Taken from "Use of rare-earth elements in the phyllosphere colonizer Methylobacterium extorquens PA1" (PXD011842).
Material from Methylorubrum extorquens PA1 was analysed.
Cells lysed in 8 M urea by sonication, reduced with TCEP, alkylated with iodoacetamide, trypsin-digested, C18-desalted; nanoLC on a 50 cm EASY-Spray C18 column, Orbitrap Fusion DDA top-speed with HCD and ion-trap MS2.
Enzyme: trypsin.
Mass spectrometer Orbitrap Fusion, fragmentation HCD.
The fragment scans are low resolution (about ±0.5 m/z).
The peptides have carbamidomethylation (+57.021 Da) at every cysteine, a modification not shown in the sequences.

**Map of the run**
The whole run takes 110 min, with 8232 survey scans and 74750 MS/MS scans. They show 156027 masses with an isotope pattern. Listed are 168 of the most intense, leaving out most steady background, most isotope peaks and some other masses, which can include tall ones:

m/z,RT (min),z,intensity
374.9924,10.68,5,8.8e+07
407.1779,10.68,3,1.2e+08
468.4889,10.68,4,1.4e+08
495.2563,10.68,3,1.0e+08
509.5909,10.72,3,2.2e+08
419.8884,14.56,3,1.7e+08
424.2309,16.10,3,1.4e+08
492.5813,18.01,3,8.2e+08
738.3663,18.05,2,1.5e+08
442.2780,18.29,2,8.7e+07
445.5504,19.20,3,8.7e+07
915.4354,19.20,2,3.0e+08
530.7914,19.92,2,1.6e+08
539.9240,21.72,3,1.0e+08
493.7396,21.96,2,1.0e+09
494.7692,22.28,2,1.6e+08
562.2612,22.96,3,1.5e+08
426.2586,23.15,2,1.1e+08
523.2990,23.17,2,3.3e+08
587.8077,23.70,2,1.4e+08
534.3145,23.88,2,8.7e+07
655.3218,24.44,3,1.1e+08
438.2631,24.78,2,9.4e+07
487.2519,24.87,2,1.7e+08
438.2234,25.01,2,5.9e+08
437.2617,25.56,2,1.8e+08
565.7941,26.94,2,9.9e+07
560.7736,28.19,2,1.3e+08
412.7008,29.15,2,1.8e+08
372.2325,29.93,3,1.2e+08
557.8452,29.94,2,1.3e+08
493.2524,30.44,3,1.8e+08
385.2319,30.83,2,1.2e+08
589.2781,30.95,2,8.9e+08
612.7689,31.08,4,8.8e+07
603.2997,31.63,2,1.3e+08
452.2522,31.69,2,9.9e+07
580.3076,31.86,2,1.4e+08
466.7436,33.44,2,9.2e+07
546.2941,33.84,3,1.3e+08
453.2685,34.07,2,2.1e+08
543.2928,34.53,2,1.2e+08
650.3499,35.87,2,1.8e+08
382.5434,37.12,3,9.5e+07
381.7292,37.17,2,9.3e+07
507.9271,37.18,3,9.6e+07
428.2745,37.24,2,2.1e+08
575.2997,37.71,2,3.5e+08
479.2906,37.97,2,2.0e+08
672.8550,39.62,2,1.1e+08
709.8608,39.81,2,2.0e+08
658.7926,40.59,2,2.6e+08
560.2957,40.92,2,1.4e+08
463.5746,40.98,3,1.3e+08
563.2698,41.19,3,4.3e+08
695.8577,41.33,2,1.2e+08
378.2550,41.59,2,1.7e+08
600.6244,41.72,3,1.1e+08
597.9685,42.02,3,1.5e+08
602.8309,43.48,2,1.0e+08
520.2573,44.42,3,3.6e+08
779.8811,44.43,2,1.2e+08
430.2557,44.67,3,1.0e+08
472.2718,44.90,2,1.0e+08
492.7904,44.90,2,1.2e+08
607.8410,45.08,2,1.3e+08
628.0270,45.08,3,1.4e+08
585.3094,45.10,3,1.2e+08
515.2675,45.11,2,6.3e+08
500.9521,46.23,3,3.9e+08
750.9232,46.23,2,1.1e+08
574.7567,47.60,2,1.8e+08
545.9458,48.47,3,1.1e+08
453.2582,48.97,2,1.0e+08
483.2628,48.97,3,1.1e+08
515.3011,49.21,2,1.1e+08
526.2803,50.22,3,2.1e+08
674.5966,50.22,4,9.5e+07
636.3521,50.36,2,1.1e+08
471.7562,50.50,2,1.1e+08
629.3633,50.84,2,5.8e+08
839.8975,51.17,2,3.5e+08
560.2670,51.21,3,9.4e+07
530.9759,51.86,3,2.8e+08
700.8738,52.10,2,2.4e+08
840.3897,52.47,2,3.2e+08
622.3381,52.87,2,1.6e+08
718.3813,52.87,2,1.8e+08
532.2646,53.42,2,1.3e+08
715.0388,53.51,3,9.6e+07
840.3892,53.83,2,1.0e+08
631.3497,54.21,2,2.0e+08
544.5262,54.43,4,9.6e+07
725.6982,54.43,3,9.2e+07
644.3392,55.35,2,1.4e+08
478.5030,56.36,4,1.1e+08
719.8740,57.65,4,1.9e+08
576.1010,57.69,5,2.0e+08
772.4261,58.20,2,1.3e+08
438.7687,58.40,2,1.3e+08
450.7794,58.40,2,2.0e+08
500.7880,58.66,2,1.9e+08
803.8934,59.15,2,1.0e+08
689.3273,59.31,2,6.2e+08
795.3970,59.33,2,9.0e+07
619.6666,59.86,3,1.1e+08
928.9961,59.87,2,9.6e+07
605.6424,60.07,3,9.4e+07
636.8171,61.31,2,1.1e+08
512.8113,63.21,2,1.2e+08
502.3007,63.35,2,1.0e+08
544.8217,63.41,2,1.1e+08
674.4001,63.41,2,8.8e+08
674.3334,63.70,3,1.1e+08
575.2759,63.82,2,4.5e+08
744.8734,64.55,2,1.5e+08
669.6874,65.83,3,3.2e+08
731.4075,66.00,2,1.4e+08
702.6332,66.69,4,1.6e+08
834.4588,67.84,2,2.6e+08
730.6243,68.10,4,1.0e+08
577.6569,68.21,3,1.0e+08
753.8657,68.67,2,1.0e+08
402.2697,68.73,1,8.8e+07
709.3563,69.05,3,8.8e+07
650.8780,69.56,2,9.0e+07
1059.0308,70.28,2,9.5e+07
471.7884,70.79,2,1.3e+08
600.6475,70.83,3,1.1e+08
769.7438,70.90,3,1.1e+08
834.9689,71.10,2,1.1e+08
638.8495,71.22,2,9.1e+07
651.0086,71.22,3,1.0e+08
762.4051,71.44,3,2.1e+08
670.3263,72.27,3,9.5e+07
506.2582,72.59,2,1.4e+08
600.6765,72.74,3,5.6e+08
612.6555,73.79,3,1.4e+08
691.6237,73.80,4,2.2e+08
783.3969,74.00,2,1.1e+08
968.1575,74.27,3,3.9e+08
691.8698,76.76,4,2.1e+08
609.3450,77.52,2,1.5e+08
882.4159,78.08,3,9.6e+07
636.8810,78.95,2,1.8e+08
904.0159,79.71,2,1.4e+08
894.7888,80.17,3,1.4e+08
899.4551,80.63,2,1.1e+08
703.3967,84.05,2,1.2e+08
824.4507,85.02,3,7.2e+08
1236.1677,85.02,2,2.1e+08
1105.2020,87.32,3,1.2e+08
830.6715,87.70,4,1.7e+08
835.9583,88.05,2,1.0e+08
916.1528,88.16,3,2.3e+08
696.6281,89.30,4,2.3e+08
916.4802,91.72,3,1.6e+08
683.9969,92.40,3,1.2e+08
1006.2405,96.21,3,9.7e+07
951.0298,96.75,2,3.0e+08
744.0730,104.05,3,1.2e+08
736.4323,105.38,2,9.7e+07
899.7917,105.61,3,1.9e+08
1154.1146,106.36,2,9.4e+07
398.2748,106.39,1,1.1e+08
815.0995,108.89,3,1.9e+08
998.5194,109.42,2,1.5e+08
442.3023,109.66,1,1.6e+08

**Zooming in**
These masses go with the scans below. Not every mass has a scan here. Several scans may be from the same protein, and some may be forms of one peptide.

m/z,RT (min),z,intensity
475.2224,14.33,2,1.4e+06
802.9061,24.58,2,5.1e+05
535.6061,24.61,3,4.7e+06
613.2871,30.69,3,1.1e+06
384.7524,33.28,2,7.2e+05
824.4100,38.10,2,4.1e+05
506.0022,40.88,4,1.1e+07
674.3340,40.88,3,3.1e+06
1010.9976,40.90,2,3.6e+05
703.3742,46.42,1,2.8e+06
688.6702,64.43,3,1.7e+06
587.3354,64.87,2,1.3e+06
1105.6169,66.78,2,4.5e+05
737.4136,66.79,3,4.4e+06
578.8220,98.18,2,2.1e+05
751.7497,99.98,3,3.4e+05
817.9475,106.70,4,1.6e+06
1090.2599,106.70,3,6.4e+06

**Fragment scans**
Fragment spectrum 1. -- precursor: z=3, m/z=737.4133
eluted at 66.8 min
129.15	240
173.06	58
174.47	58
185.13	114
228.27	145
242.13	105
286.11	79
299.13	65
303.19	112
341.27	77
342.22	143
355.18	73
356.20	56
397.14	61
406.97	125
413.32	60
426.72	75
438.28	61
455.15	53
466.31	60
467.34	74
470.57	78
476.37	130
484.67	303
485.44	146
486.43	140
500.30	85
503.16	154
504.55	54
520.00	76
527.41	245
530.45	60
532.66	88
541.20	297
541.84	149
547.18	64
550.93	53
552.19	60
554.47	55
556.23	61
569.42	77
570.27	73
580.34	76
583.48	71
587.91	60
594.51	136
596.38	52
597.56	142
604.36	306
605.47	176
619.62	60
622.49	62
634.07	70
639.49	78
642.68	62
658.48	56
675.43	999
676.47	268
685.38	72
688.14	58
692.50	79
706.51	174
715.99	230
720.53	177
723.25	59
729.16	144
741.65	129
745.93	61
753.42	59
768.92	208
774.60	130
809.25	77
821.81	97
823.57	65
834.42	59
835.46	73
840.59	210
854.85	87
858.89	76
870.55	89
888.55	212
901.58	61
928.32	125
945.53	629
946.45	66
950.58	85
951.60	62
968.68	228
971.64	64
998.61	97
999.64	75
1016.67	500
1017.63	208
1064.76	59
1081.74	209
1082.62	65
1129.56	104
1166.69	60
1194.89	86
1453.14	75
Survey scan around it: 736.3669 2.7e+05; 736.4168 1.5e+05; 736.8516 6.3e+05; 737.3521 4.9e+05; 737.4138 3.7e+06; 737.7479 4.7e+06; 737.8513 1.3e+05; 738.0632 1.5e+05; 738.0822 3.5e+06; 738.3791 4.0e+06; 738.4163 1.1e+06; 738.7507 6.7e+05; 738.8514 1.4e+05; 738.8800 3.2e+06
Explained peaks: y3 = 303.19; y6 = 604.36; y7 = 675.43; y8 = 774.60; y9 = 888.55; y10 = 945.53; y11 = 1016.67; y12 = 1129.56; y19^2 = 928.32; b2 = 228.27; b7 = 741.65; b8 = 840.59; b9 = 968.68; b9^2 = 484.67; b10 = 1081.74; b11 = 1194.89; b15^2 = 768.92; b17^2 = 854.85; y7-17 = 658.48; y9-18 = 870.55; y11-18 = 998.61; b8-17 = 823.57; b9-18 = 950.58; b10-17 = 1064.76; y7+i = 676.47; y10+i = 946.45; y11-18+i = 999.64; y11+i = 1017.63; b10+i = 1082.62
Candidate: VKQLSNAVQIIAGNVATAEGAR, 99%
From: Inosine-5'-monophosphate dehydrogenase (guaB, A0A1S1P243, Methylorubrum extorquens)

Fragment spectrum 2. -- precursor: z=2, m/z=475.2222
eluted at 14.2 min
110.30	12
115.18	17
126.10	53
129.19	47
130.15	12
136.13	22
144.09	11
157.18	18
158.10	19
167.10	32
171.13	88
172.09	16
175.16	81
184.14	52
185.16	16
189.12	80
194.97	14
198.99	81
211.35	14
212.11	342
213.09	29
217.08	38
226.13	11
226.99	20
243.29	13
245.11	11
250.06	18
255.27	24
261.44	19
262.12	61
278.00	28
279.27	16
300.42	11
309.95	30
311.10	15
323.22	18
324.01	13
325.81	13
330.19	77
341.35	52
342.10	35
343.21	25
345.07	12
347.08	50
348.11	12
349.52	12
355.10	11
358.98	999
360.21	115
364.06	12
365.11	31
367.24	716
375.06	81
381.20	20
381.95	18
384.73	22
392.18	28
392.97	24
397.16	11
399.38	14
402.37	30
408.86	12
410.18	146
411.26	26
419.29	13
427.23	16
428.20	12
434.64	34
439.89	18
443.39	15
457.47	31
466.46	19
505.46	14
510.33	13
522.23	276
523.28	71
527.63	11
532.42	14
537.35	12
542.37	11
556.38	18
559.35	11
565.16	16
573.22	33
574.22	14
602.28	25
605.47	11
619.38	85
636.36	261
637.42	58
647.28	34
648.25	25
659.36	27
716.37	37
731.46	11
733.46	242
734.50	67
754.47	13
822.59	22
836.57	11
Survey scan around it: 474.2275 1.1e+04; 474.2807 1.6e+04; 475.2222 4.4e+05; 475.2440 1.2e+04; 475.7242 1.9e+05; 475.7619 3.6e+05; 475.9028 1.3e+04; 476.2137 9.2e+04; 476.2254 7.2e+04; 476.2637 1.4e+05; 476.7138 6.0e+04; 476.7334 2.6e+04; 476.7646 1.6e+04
Explained peaks: y1 = 175.16; y2 = 262.12; y4 = 522.23; y5 = 636.36; y6 = 733.46; y6^2 = 367.24; b2 = 217.08; y5-17 = 619.38; y6-17 = 716.37; b2-18 = 198.99; b4-18 = 410.18; b5-18 = 573.22; a2 = 189.12; Imm-Y = 136.13; b4-18+i = 411.26; y4+i = 523.28; y5+i = 637.42; y6+i = 734.50
Candidate: ESPNYPSR, 99%
From: Inosine-5'-monophosphate dehydrogenase (guaB, A0A1S1P243, Methylorubrum extorquens)

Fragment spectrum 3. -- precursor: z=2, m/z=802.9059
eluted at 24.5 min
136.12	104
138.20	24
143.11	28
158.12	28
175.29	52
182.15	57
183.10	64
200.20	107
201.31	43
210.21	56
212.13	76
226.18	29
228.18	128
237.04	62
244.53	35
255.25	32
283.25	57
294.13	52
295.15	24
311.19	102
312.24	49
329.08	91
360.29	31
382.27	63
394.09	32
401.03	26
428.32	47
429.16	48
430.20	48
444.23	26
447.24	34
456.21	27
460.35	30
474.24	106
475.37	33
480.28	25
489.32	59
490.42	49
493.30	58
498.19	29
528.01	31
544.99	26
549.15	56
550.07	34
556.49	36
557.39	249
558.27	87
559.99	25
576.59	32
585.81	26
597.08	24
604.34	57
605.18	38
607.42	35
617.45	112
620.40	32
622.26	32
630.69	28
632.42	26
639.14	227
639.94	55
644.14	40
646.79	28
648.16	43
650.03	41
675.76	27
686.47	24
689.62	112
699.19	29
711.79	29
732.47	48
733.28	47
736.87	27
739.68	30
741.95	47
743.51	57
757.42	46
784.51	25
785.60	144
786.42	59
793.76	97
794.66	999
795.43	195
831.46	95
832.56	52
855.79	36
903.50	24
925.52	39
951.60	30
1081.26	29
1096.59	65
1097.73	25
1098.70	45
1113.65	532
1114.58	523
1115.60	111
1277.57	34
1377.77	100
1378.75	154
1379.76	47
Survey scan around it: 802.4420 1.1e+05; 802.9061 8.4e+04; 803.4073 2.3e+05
Explained peaks: y1 = 175.29; y3 = 360.29; y4 = 489.32; y5 = 604.34; y6 = 732.47; y7 = 831.46; y10 = 1113.65; y10^2 = 557.39; y11^2 = 639.14; y12 = 1377.77; y12^2 = 689.62; b2 = 228.18; b3 = 329.08; y1-17 = 158.12; y10-17 = 1096.59; b2-18 = 210.21; b3-18 = 311.19; b4-18 = 474.24; b6-17 = 686.47; b7-17 = 757.42; b10-18 = 1098.70; a2 = 200.20; parent-18^2 = 793.76; Imm-Y = 136.12; y7+i = 832.56; y10-17+i = 1097.73
Candidate: QVTYPNAVKDEQGR, 99%
From: Inosine-5'-monophosphate dehydrogenase (guaB, A0A1S1P243, Methylorubrum extorquens)

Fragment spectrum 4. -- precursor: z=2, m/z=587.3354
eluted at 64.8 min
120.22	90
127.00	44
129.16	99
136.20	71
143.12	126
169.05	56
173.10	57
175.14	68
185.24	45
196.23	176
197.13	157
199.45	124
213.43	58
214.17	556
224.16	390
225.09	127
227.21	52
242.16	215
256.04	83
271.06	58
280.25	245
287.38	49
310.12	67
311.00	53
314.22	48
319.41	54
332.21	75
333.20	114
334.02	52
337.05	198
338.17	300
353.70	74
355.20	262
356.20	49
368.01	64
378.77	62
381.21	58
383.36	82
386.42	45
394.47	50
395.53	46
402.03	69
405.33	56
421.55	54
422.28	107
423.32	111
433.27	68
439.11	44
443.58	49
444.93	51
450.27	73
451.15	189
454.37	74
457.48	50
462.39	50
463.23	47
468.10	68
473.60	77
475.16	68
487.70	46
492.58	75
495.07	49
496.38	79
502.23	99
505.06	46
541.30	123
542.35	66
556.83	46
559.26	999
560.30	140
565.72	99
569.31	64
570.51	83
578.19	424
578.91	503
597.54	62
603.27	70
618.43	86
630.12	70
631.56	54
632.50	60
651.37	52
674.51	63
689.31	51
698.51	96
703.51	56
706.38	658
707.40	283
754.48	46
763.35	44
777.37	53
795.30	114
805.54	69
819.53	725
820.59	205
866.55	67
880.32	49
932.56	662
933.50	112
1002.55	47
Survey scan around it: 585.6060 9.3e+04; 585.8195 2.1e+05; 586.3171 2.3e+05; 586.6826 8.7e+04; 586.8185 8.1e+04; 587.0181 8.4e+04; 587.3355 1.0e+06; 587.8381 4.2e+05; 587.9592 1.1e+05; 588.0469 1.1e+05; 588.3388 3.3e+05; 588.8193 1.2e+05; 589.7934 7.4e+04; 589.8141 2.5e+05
Explained peaks: y1 = 175.14; y3 = 333.20; y5 = 559.26; y5^2 = 280.25; y6 = 706.38; y7 = 819.53; y8 = 932.56; b2 = 242.16; b3 = 355.20; y5-18 = 541.30; y6-17 = 689.31; b2-18 = 224.16; b3-17 = 338.17; b4-18 = 450.27; a2 = 214.17; parent-18^2 = 578.19; Imm-F = 120.22; b3+i = 356.20; y5+i = 560.30; y6+i = 707.40; y7+i = 820.59; y8+i = 933.50
Candidate: QLIIFPEGTR, 99%
From: 1-acyl-sn-glycerol-3-phosphate acyltransferase (BK022_10400, A0A1S1P637, Methylorubrum extorquens)

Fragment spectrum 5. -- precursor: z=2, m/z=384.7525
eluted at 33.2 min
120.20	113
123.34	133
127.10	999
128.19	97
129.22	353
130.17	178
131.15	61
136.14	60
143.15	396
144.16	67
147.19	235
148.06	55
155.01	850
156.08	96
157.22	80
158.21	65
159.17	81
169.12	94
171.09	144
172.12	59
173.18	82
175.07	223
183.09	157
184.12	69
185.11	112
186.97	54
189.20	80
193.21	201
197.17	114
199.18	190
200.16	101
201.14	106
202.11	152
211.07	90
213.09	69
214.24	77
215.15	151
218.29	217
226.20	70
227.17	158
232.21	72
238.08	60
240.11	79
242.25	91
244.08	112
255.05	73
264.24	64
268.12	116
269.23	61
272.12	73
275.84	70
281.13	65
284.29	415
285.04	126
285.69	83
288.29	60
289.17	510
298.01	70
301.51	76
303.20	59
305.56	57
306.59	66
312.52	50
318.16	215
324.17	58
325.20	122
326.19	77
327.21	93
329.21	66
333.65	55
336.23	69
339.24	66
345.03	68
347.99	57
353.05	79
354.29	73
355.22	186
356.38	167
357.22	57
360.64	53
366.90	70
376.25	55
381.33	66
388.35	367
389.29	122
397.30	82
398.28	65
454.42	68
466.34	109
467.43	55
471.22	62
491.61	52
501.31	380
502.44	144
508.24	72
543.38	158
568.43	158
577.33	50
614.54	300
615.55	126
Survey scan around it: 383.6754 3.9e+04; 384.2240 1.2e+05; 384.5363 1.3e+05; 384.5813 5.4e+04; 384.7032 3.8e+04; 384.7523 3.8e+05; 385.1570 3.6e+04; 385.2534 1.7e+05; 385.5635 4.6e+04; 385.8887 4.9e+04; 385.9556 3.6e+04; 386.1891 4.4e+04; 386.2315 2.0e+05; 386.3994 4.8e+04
Explained peaks: y1 = 147.19; y2 = 218.29; y3 = 289.17; y4 = 388.35; y5 = 501.31; y6 = 614.54; b2 = 155.01; b3 = 268.12; b4 = 381.33; y1-18 = 129.22; a2 = 127.10; y4+i = 389.29; y5+i = 502.44; y6+i = 615.55
Candidate: GPLLVAAK, 99%
From: 1-acyl-sn-glycerol-3-phosphate acyltransferase (BK022_10400, A0A1S1P637, Methylorubrum extorquens)

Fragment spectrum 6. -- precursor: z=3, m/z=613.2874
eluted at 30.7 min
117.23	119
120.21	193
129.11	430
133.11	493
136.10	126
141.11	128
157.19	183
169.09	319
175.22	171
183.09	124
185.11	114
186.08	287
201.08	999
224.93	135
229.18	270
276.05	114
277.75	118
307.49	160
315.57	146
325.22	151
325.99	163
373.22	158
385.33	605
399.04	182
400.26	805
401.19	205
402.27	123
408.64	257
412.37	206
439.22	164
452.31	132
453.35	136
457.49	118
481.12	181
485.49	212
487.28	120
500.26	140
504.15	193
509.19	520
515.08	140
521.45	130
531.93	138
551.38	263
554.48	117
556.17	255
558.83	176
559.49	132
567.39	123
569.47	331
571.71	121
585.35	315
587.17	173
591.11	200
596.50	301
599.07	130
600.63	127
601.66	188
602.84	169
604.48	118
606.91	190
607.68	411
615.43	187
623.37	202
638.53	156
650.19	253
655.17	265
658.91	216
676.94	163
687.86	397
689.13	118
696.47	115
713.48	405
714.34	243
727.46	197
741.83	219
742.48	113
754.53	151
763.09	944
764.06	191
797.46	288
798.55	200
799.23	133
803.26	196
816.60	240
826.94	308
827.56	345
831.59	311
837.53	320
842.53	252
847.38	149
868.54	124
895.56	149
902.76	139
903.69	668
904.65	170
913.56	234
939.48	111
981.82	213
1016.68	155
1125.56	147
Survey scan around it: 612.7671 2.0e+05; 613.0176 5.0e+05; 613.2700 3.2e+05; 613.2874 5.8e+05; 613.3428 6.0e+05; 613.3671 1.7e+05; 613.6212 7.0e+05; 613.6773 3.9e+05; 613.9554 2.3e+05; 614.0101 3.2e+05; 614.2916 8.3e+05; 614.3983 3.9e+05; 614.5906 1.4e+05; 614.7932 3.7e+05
Explained peaks: y3 = 385.33; y4 = 500.26; y6 = 713.48; y7 = 842.53; y8 = 913.56; y8^2 = 457.49; y9^2 = 521.45; y12^2 = 754.53; b5 = 487.28; b6^2 = 325.99; b7 = 797.46; b10 = 1125.56; b13^2 = 727.46; y1-18 = 129.11; y6-17 = 696.47; b15-18^2 = 837.53; a2 = 117.23; parent-18^3 = 607.68; Imm-F = 120.21; Imm-Y = 136.10; y6+i = 714.34
Candidate: GSADRYFQAEVNDTHK, 99%
From: Inosine-5'-monophosphate dehydrogenase (guaB, A0A1S1P243, Methylorubrum extorquens)

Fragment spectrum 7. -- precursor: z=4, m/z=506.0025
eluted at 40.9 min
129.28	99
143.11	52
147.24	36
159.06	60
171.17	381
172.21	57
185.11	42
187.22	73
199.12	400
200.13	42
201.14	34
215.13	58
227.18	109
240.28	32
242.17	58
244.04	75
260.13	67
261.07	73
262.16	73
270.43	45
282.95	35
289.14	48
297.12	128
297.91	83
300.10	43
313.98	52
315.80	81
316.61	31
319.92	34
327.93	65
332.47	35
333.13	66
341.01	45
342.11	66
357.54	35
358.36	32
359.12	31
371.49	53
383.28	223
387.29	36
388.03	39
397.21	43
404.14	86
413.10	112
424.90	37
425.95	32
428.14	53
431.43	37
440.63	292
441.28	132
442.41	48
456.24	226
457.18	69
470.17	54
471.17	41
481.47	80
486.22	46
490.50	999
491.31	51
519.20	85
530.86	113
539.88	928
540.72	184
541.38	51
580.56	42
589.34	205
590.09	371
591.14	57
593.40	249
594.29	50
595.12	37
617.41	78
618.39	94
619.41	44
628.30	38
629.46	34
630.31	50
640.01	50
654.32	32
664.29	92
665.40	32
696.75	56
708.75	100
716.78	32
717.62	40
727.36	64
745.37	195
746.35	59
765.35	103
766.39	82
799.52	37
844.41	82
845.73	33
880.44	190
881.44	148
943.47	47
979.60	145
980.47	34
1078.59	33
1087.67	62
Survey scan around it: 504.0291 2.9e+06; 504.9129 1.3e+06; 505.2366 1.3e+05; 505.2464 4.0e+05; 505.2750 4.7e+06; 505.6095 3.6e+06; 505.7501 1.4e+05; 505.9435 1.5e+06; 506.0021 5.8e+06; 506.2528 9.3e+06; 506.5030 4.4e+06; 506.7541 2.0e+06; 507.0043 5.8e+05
Explained peaks: y4 = 456.24; y5 = 593.40; y5^2 = 297.12; y6 = 664.29; y7 = 765.35; y7^2 = 383.28; y8 = 880.44; y8^2 = 440.63; y9 = 979.60; y9^2 = 490.50; y10 = 1078.59; y10^2 = 539.88; y11^2 = 589.34; b2 = 227.18; b4 = 413.10; b5 = 470.17; b6 = 630.31; b6^2 = 315.80; b7 = 745.37; b8 = 844.41; b9 = 943.47; b7-18 = 727.36; a2 = 199.12; y4+i = 457.18; y5+i = 594.29; y6+i = 665.40; b7+i = 746.35; y9+i = 980.47
Candidate: LIDAGCDVVVVDTAHGHSR, 99%
From: Inosine-5'-monophosphate dehydrogenase (guaB, A0A1S1P243, Methylorubrum extorquens)

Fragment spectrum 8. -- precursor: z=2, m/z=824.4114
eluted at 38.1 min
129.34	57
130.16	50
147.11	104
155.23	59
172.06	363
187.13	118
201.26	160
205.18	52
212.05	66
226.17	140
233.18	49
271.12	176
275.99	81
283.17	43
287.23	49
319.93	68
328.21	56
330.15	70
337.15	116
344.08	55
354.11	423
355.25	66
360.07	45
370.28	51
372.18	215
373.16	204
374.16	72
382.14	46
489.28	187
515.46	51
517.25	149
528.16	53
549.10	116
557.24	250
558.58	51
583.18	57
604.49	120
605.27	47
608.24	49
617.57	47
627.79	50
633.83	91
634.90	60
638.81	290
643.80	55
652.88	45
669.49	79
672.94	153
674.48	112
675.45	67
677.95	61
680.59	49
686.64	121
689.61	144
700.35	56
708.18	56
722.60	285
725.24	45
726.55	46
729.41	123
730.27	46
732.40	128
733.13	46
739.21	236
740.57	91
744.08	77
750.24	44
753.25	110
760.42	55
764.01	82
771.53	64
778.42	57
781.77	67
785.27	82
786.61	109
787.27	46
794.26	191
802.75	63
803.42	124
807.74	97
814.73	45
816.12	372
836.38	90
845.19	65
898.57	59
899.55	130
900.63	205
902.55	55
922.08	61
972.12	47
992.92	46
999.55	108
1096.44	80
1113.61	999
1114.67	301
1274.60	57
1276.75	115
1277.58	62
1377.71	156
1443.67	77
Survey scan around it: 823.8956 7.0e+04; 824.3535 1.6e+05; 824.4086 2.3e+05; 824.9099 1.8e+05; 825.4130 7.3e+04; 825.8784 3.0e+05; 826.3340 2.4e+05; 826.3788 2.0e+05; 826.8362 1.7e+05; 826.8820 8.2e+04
Compared with scan 3, this peptide measures about 43.01 Da heavier. Recurring here: scan 3's y4, y6, y10, y10^2, y11^2, y12 and y12^2. Shifted by that mass: that scan's b2 to 271.12, b3 to 372.18.
Explained peaks: y4 = 489.28; y6 = 732.40; y8 = 902.55; y10 = 1113.61; y10^2 = 557.24; y11 = 1276.75; y11^2 = 638.81; y12 = 1377.71; y12^2 = 689.61; y13^2 = 739.21; b1 = 172.06; b2 = 271.12; b3 = 372.18; y9-17 = 999.55; b3-18 = 354.11; b4-18 = 517.25; b6-17 = 729.41; b8-18 = 898.57; b8-17 = 899.55; b6-17+i = 730.27; y10+i = 1114.67; y11+i = 1277.58
Candidate: [Carbamyl]-QVTYPNAVKDEQGR, 85% or anything else, 15%
From: Inosine-5'-monophosphate dehydrogenase (guaB, A0A1S1P243, Methylorubrum extorquens)

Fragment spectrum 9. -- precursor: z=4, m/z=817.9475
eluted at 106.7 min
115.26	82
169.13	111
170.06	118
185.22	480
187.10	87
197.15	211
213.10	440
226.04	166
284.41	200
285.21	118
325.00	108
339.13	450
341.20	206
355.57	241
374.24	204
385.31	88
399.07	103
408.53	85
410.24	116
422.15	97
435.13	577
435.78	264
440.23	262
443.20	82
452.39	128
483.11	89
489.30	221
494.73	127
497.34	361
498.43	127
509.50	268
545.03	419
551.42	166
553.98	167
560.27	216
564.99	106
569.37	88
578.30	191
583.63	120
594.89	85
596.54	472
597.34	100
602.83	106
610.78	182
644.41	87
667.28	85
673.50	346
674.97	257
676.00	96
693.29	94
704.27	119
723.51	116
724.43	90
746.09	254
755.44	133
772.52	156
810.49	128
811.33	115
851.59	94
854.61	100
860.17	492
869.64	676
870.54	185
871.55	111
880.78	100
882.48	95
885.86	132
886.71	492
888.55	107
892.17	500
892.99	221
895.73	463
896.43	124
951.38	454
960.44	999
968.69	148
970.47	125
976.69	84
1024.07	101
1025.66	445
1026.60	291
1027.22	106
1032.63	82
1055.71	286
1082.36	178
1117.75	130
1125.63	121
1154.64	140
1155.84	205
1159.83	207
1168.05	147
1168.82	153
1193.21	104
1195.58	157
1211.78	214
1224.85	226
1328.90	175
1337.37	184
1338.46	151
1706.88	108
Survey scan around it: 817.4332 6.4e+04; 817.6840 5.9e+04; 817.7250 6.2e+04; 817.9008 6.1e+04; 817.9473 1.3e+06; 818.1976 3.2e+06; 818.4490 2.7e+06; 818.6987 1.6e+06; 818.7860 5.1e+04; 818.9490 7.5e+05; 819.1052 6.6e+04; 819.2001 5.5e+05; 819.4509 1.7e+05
Explained peaks: y4 = 374.24; y5 = 489.30; y6 = 560.27; y7 = 673.50; y8 = 772.52; y9 = 869.64; y10 = 968.69; y12 = 1154.64; y13 = 1211.78; y14^2 = 674.97; y17^2 = 810.49; y18^2 = 860.17; y19^2 = 895.73; y20^2 = 960.44; y21^2 = 1025.66; y22^2 = 1082.36; y23^2 = 1117.75; y24^2 = 1168.05; y25^2 = 1224.85; y27^2 = 1337.37; y27^3 = 892.17; b2 = 213.10; b3 = 284.41; b4 = 341.20; b5 = 440.23; b6 = 497.34; b7 = 596.54; b8 = 693.29; y8-17 = 755.44; y19-18^2 = 886.71; a2 = 185.22; b6+i = 498.43; y9+i = 870.54
Candidate: IVAGVGVPQLTALMEAVEAAHGADVPVIADGGIK, 99%
From: Inosine-5'-monophosphate dehydrogenase (guaB, A0A1S1P243, Methylorubrum extorquens)

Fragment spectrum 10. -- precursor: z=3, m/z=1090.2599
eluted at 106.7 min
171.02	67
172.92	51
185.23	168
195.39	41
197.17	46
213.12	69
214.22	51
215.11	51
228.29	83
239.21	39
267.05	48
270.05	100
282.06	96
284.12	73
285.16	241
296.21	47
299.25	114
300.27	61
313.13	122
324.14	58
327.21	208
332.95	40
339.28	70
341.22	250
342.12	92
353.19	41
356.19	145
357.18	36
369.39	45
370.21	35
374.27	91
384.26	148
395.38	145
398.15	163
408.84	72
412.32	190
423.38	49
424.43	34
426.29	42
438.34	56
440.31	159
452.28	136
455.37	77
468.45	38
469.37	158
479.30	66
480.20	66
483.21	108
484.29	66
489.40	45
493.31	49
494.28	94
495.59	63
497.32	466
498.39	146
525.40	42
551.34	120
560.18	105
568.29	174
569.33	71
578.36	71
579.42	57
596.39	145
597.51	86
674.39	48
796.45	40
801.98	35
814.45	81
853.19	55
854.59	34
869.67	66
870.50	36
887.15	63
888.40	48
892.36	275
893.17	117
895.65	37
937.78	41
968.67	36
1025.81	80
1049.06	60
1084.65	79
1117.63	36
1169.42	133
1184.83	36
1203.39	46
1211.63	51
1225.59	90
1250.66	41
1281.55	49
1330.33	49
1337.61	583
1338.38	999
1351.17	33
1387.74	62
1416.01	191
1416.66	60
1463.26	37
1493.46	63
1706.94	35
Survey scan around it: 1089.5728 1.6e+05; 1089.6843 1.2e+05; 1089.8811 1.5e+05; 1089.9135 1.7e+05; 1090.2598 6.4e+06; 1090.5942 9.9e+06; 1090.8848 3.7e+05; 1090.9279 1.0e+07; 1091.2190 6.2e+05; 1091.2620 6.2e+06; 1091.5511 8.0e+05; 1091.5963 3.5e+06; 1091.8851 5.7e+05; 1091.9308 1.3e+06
Same neutral mass as scan 9, at another charge and at about the same time. Recurring here: that scan's y6, y9, y10, y13, y19^2, y21^2, y23^2 and y27^2.
Explained peaks: y4 = 374.27; y5 = 489.40; y6 = 560.18; y9 = 869.67; y10 = 968.67; y13 = 1211.63; y19^2 = 895.65; y21^2 = 1025.81; y23^2 = 1117.63; y27^2 = 1337.61; y31^2 = 1493.46; b2 = 213.12; b3 = 284.12; b4 = 341.22; b5 = 440.31; b6 = 497.32; b7 = 596.39; y3-18 = 299.25; y4-18 = 356.19; b6-18 = 479.30; a2 = 185.23; a5 = 412.32; a6 = 469.37; b6+i = 498.39; y9+i = 870.50
Candidate: IVAGVGVPQLTALMEAVEAAHGADVPVIADGGIK, 99%
From: Inosine-5'-monophosphate dehydrogenase (guaB, A0A1S1P243, Methylorubrum extorquens)

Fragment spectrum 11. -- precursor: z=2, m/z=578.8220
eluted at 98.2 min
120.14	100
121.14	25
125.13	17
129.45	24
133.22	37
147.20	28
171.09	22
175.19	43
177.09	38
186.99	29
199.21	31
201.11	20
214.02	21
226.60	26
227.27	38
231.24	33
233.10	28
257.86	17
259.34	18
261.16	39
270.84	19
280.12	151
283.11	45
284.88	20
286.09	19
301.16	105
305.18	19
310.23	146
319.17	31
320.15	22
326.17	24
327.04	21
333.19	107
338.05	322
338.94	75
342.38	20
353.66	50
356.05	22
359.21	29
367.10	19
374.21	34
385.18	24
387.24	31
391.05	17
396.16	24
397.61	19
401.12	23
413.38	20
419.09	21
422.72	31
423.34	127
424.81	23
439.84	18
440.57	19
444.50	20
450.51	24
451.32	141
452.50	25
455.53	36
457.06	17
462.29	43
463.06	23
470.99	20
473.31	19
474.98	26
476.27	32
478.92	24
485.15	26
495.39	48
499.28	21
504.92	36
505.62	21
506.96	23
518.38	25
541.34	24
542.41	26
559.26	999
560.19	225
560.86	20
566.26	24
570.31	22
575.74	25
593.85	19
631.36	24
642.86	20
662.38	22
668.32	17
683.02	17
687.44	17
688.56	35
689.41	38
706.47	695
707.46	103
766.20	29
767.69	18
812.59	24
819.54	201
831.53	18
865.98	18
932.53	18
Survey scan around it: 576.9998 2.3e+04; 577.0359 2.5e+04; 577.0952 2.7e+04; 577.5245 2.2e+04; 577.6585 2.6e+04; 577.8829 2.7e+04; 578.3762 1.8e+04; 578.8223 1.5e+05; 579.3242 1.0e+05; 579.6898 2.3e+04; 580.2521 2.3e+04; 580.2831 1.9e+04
Compared with scan 4, the neutral mass is about 17.03 Da lighter. Shared peaks include scan 4's y1, y3, y5, y5^2, y6 and y7. Shifted by that mass: scan 4's b3 to 338.05.
Explained peaks: y1 = 175.19; y3 = 333.19; y4 = 462.29; y5 = 559.26; y5^2 = 280.12; y6 = 706.47; y7 = 819.54; b3 = 338.05; b4 = 451.32; y5-18 = 541.34; y6-17 = 689.41; a3 = 310.23; a4 = 423.34; Imm-F = 120.14; b4+i = 452.50; y5+i = 560.19; y6+i = 707.46
Candidate: [Gln->pyro-Glu]-QLIIFPEGTR, 99%
From: 1-acyl-sn-glycerol-3-phosphate acyltransferase (BK022_10400, A0A1S1P637, Methylorubrum extorquens)

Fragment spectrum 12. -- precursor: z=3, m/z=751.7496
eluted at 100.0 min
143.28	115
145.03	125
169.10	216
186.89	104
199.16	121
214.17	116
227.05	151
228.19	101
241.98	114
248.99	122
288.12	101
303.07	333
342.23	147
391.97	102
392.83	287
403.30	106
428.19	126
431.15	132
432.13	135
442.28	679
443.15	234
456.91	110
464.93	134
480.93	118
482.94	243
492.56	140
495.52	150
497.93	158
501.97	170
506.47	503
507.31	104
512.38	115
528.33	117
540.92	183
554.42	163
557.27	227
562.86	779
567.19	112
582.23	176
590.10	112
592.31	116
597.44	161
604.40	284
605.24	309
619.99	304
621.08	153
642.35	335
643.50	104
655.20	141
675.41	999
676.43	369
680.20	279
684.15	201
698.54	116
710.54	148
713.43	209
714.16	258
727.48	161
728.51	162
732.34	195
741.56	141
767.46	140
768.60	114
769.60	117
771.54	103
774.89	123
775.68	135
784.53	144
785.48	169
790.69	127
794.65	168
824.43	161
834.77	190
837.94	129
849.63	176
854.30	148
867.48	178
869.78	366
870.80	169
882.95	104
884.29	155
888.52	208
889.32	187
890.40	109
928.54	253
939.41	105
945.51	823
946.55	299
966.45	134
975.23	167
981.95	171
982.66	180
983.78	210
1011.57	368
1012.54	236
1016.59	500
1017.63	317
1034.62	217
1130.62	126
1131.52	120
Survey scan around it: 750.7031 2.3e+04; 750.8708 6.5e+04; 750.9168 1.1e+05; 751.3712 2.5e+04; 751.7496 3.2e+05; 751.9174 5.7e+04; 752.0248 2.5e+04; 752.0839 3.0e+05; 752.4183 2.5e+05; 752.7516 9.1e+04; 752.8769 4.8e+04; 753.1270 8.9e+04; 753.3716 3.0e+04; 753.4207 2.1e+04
Against scan 1, this peptide measures about 43.01 Da heavier. Recurring here: that scan's y6, y7, y9, y10 and y11. Moved by the same mass, divided by the ion's charge: that scan's b7 to 784.53, b9 to 1011.57, b9^2 to 506.47.
Explained peaks: y6 = 604.40; y7 = 675.41; y9 = 888.52; y10 = 945.51; y11 = 1016.59; b4 = 512.38; b6 = 713.43; b7 = 784.53; b7^2 = 392.83; b8^2 = 442.28; b9 = 1011.57; b9^2 = 506.47; b10^2 = 562.86; b12^2 = 655.20; b7-17 = 767.46; y3 or y6^2 = 303.07; y7+i = 676.43; y10+i = 946.55; b9+i = 1012.54; y11+i = 1017.63
Candidate: [Carbamyl]-VKQLSNAVQIIAGNVATAEGAR, 60% or anything else, 40%
From: Inosine-5'-monophosphate dehydrogenase (guaB, A0A1S1P243, Methylorubrum extorquens), if the peptide is right

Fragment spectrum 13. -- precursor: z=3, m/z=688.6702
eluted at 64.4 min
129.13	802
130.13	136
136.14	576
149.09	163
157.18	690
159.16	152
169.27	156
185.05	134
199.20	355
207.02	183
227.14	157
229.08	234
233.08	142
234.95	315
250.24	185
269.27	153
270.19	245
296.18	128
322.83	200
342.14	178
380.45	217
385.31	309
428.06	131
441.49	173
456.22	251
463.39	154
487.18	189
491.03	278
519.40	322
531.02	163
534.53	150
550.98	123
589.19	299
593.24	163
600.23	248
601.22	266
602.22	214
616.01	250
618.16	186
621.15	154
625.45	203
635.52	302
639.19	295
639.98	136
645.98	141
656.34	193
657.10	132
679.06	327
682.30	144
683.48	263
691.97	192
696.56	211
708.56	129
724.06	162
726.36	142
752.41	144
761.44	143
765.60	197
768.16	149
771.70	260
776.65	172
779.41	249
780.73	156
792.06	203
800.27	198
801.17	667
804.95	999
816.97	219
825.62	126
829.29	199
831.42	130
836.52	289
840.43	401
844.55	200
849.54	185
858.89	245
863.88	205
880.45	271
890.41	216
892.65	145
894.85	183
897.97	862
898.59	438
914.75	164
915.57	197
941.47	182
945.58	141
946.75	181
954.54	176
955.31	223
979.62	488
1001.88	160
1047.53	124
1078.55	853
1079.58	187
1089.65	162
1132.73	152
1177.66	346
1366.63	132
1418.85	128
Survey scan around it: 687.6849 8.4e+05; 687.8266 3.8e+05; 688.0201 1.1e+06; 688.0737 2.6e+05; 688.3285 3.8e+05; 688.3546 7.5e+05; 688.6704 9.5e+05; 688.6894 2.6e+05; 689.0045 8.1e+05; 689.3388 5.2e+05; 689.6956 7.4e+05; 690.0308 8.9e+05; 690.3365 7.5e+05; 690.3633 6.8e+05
Compared with scan 7, the neutral mass is about 43.01 Da heavier. Shared peaks include that scan's y8, y9 and y10. Shifted by that mass: that scan's b2 to 270.19.
Explained peaks: y8 = 880.45; y9 = 979.62; y10 = 1078.55; y11 = 1177.66; y12^2 = 639.19; y13^2 = 696.56; y14^2 = 776.65; y16^2 = 840.43; y17^2 = 897.97; y18^2 = 954.54; b1 = 157.18; b2 = 270.19; b3 = 385.31; a1 = 129.13; y4 or b4 = 456.22; y15^2 or b15^2 = 804.95; b18^2 or y18-18^2 = 945.58; y10+i = 1079.58
Candidate: [Carbamyl]-LIDAGCDVVVVDTAHGHSR, 85% or anything else, 15%
From: Inosine-5'-monophosphate dehydrogenase (guaB, A0A1S1P243, Methylorubrum extorquens)

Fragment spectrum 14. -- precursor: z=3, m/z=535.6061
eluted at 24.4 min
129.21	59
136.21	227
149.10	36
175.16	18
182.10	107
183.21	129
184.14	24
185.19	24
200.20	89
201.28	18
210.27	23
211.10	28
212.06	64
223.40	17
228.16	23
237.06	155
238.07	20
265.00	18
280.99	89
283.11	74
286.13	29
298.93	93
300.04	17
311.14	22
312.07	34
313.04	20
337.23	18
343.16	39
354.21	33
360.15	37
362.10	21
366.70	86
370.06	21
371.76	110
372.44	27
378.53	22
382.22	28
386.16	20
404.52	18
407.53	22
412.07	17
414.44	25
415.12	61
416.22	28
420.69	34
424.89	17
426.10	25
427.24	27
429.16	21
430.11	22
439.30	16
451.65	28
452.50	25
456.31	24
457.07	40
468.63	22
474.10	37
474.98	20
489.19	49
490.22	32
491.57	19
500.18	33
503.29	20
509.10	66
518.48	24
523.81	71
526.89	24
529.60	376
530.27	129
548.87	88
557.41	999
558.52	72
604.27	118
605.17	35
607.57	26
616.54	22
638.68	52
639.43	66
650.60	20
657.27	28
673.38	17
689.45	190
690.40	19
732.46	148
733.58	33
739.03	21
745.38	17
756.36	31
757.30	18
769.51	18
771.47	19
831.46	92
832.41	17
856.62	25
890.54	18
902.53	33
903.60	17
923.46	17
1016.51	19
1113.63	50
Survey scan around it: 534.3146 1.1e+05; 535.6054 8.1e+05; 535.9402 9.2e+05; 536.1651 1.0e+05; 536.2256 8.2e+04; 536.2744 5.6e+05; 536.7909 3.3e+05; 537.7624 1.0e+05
Same neutral mass as scan 3, at another charge and at about the same time. Recurring here: that scan's y3, y4, y5, y6, y7, y10, y10^2 and y12^2.
Explained peaks: y3 = 360.15; y4 = 489.19; y5 = 604.27; y6 = 732.46; y6^2 = 366.70; y7 = 831.46; y8 = 902.53; y10 = 1113.63; y10^2 = 557.41; y12^2 = 689.45; y13^2 = 739.03; b2 = 228.16; b2-17 = 211.10; b3-18 = 311.14; a2 = 200.20; parent-18^3 = 529.60; Imm-Y = 136.21; y5+i = 605.17; y6+i = 733.58; y7+i = 832.41; y8+i = 903.60
Candidate: QVTYPNAVKDEQGR, 99%
From: Inosine-5'-monophosphate dehydrogenase (guaB, A0A1S1P243, Methylorubrum extorquens)

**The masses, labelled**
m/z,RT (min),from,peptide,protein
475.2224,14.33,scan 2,ESPNYPSR,guaB
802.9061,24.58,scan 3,QVTYPNAVKDEQGR,guaB
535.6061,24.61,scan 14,QVTYPNAVKDEQGR,guaB
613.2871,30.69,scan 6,GSADRYFQAEVNDTHK,guaB
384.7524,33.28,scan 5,GPLLVAAK,1-acyl-sn-glycerol-3-phosphate acyltransferase (A0A1S1P637)
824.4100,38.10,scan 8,[Carbamyl]-QVTYPNAVKDEQGR,guaB
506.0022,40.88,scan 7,LIDAGCDVVVVDTAHGHSR,guaB
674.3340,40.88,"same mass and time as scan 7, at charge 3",LIDAGCDVVVVDTAHGHSR,guaB
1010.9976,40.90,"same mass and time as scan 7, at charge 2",LIDAGCDVVVVDTAHGHSR,guaB
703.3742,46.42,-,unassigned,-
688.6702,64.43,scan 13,[Carbamyl]-LIDAGCDVVVVDTAHGHSR,guaB
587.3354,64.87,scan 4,QLIIFPEGTR,1-acyl-sn-glycerol-3-phosphate acyltransferase (A0A1S1P637)
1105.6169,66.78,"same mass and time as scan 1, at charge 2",VKQLSNAVQIIAGNVATAEGAR,guaB
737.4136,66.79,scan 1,VKQLSNAVQIIAGNVATAEGAR,guaB
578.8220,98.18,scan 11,[Gln->pyro-Glu]-QLIIFPEGTR,1-acyl-sn-glycerol-3-phosphate acyltransferase (A0A1S1P637)
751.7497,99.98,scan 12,[Carbamyl]-VKQLSNAVQIIAGNVATAEGAR (uncertain),"guaB, if the peptide is right"
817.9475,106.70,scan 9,IVAGVGVPQLTALMEAVEAAHGADVPVIADGGIK,guaB
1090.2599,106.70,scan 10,IVAGVGVPQLTALMEAVEAAHGADVPVIADGGIK,guaB

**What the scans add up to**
- Scans 1, 2, 3, 6, 7, 8, 9, 10, 13 and 14: 6 peptides of Inosine-5'-monophosphate dehydrogenase (guaB, A0A1S1P243, Methylorubrum extorquens). These scans cover residues 212-225, 245-263, 272-293, 317-350, 405-420 and 489-496 of its 496 residues. Scan 12 may belong here too.
- Scans 4, 5 and 11: 2 peptides of 1-acyl-sn-glycerol-3-phosphate acyltransferase (BK022_10400, A0A1S1P637, Methylorubrum extorquens). These scans cover residues 68-75 and 143-152 of its 263 residues.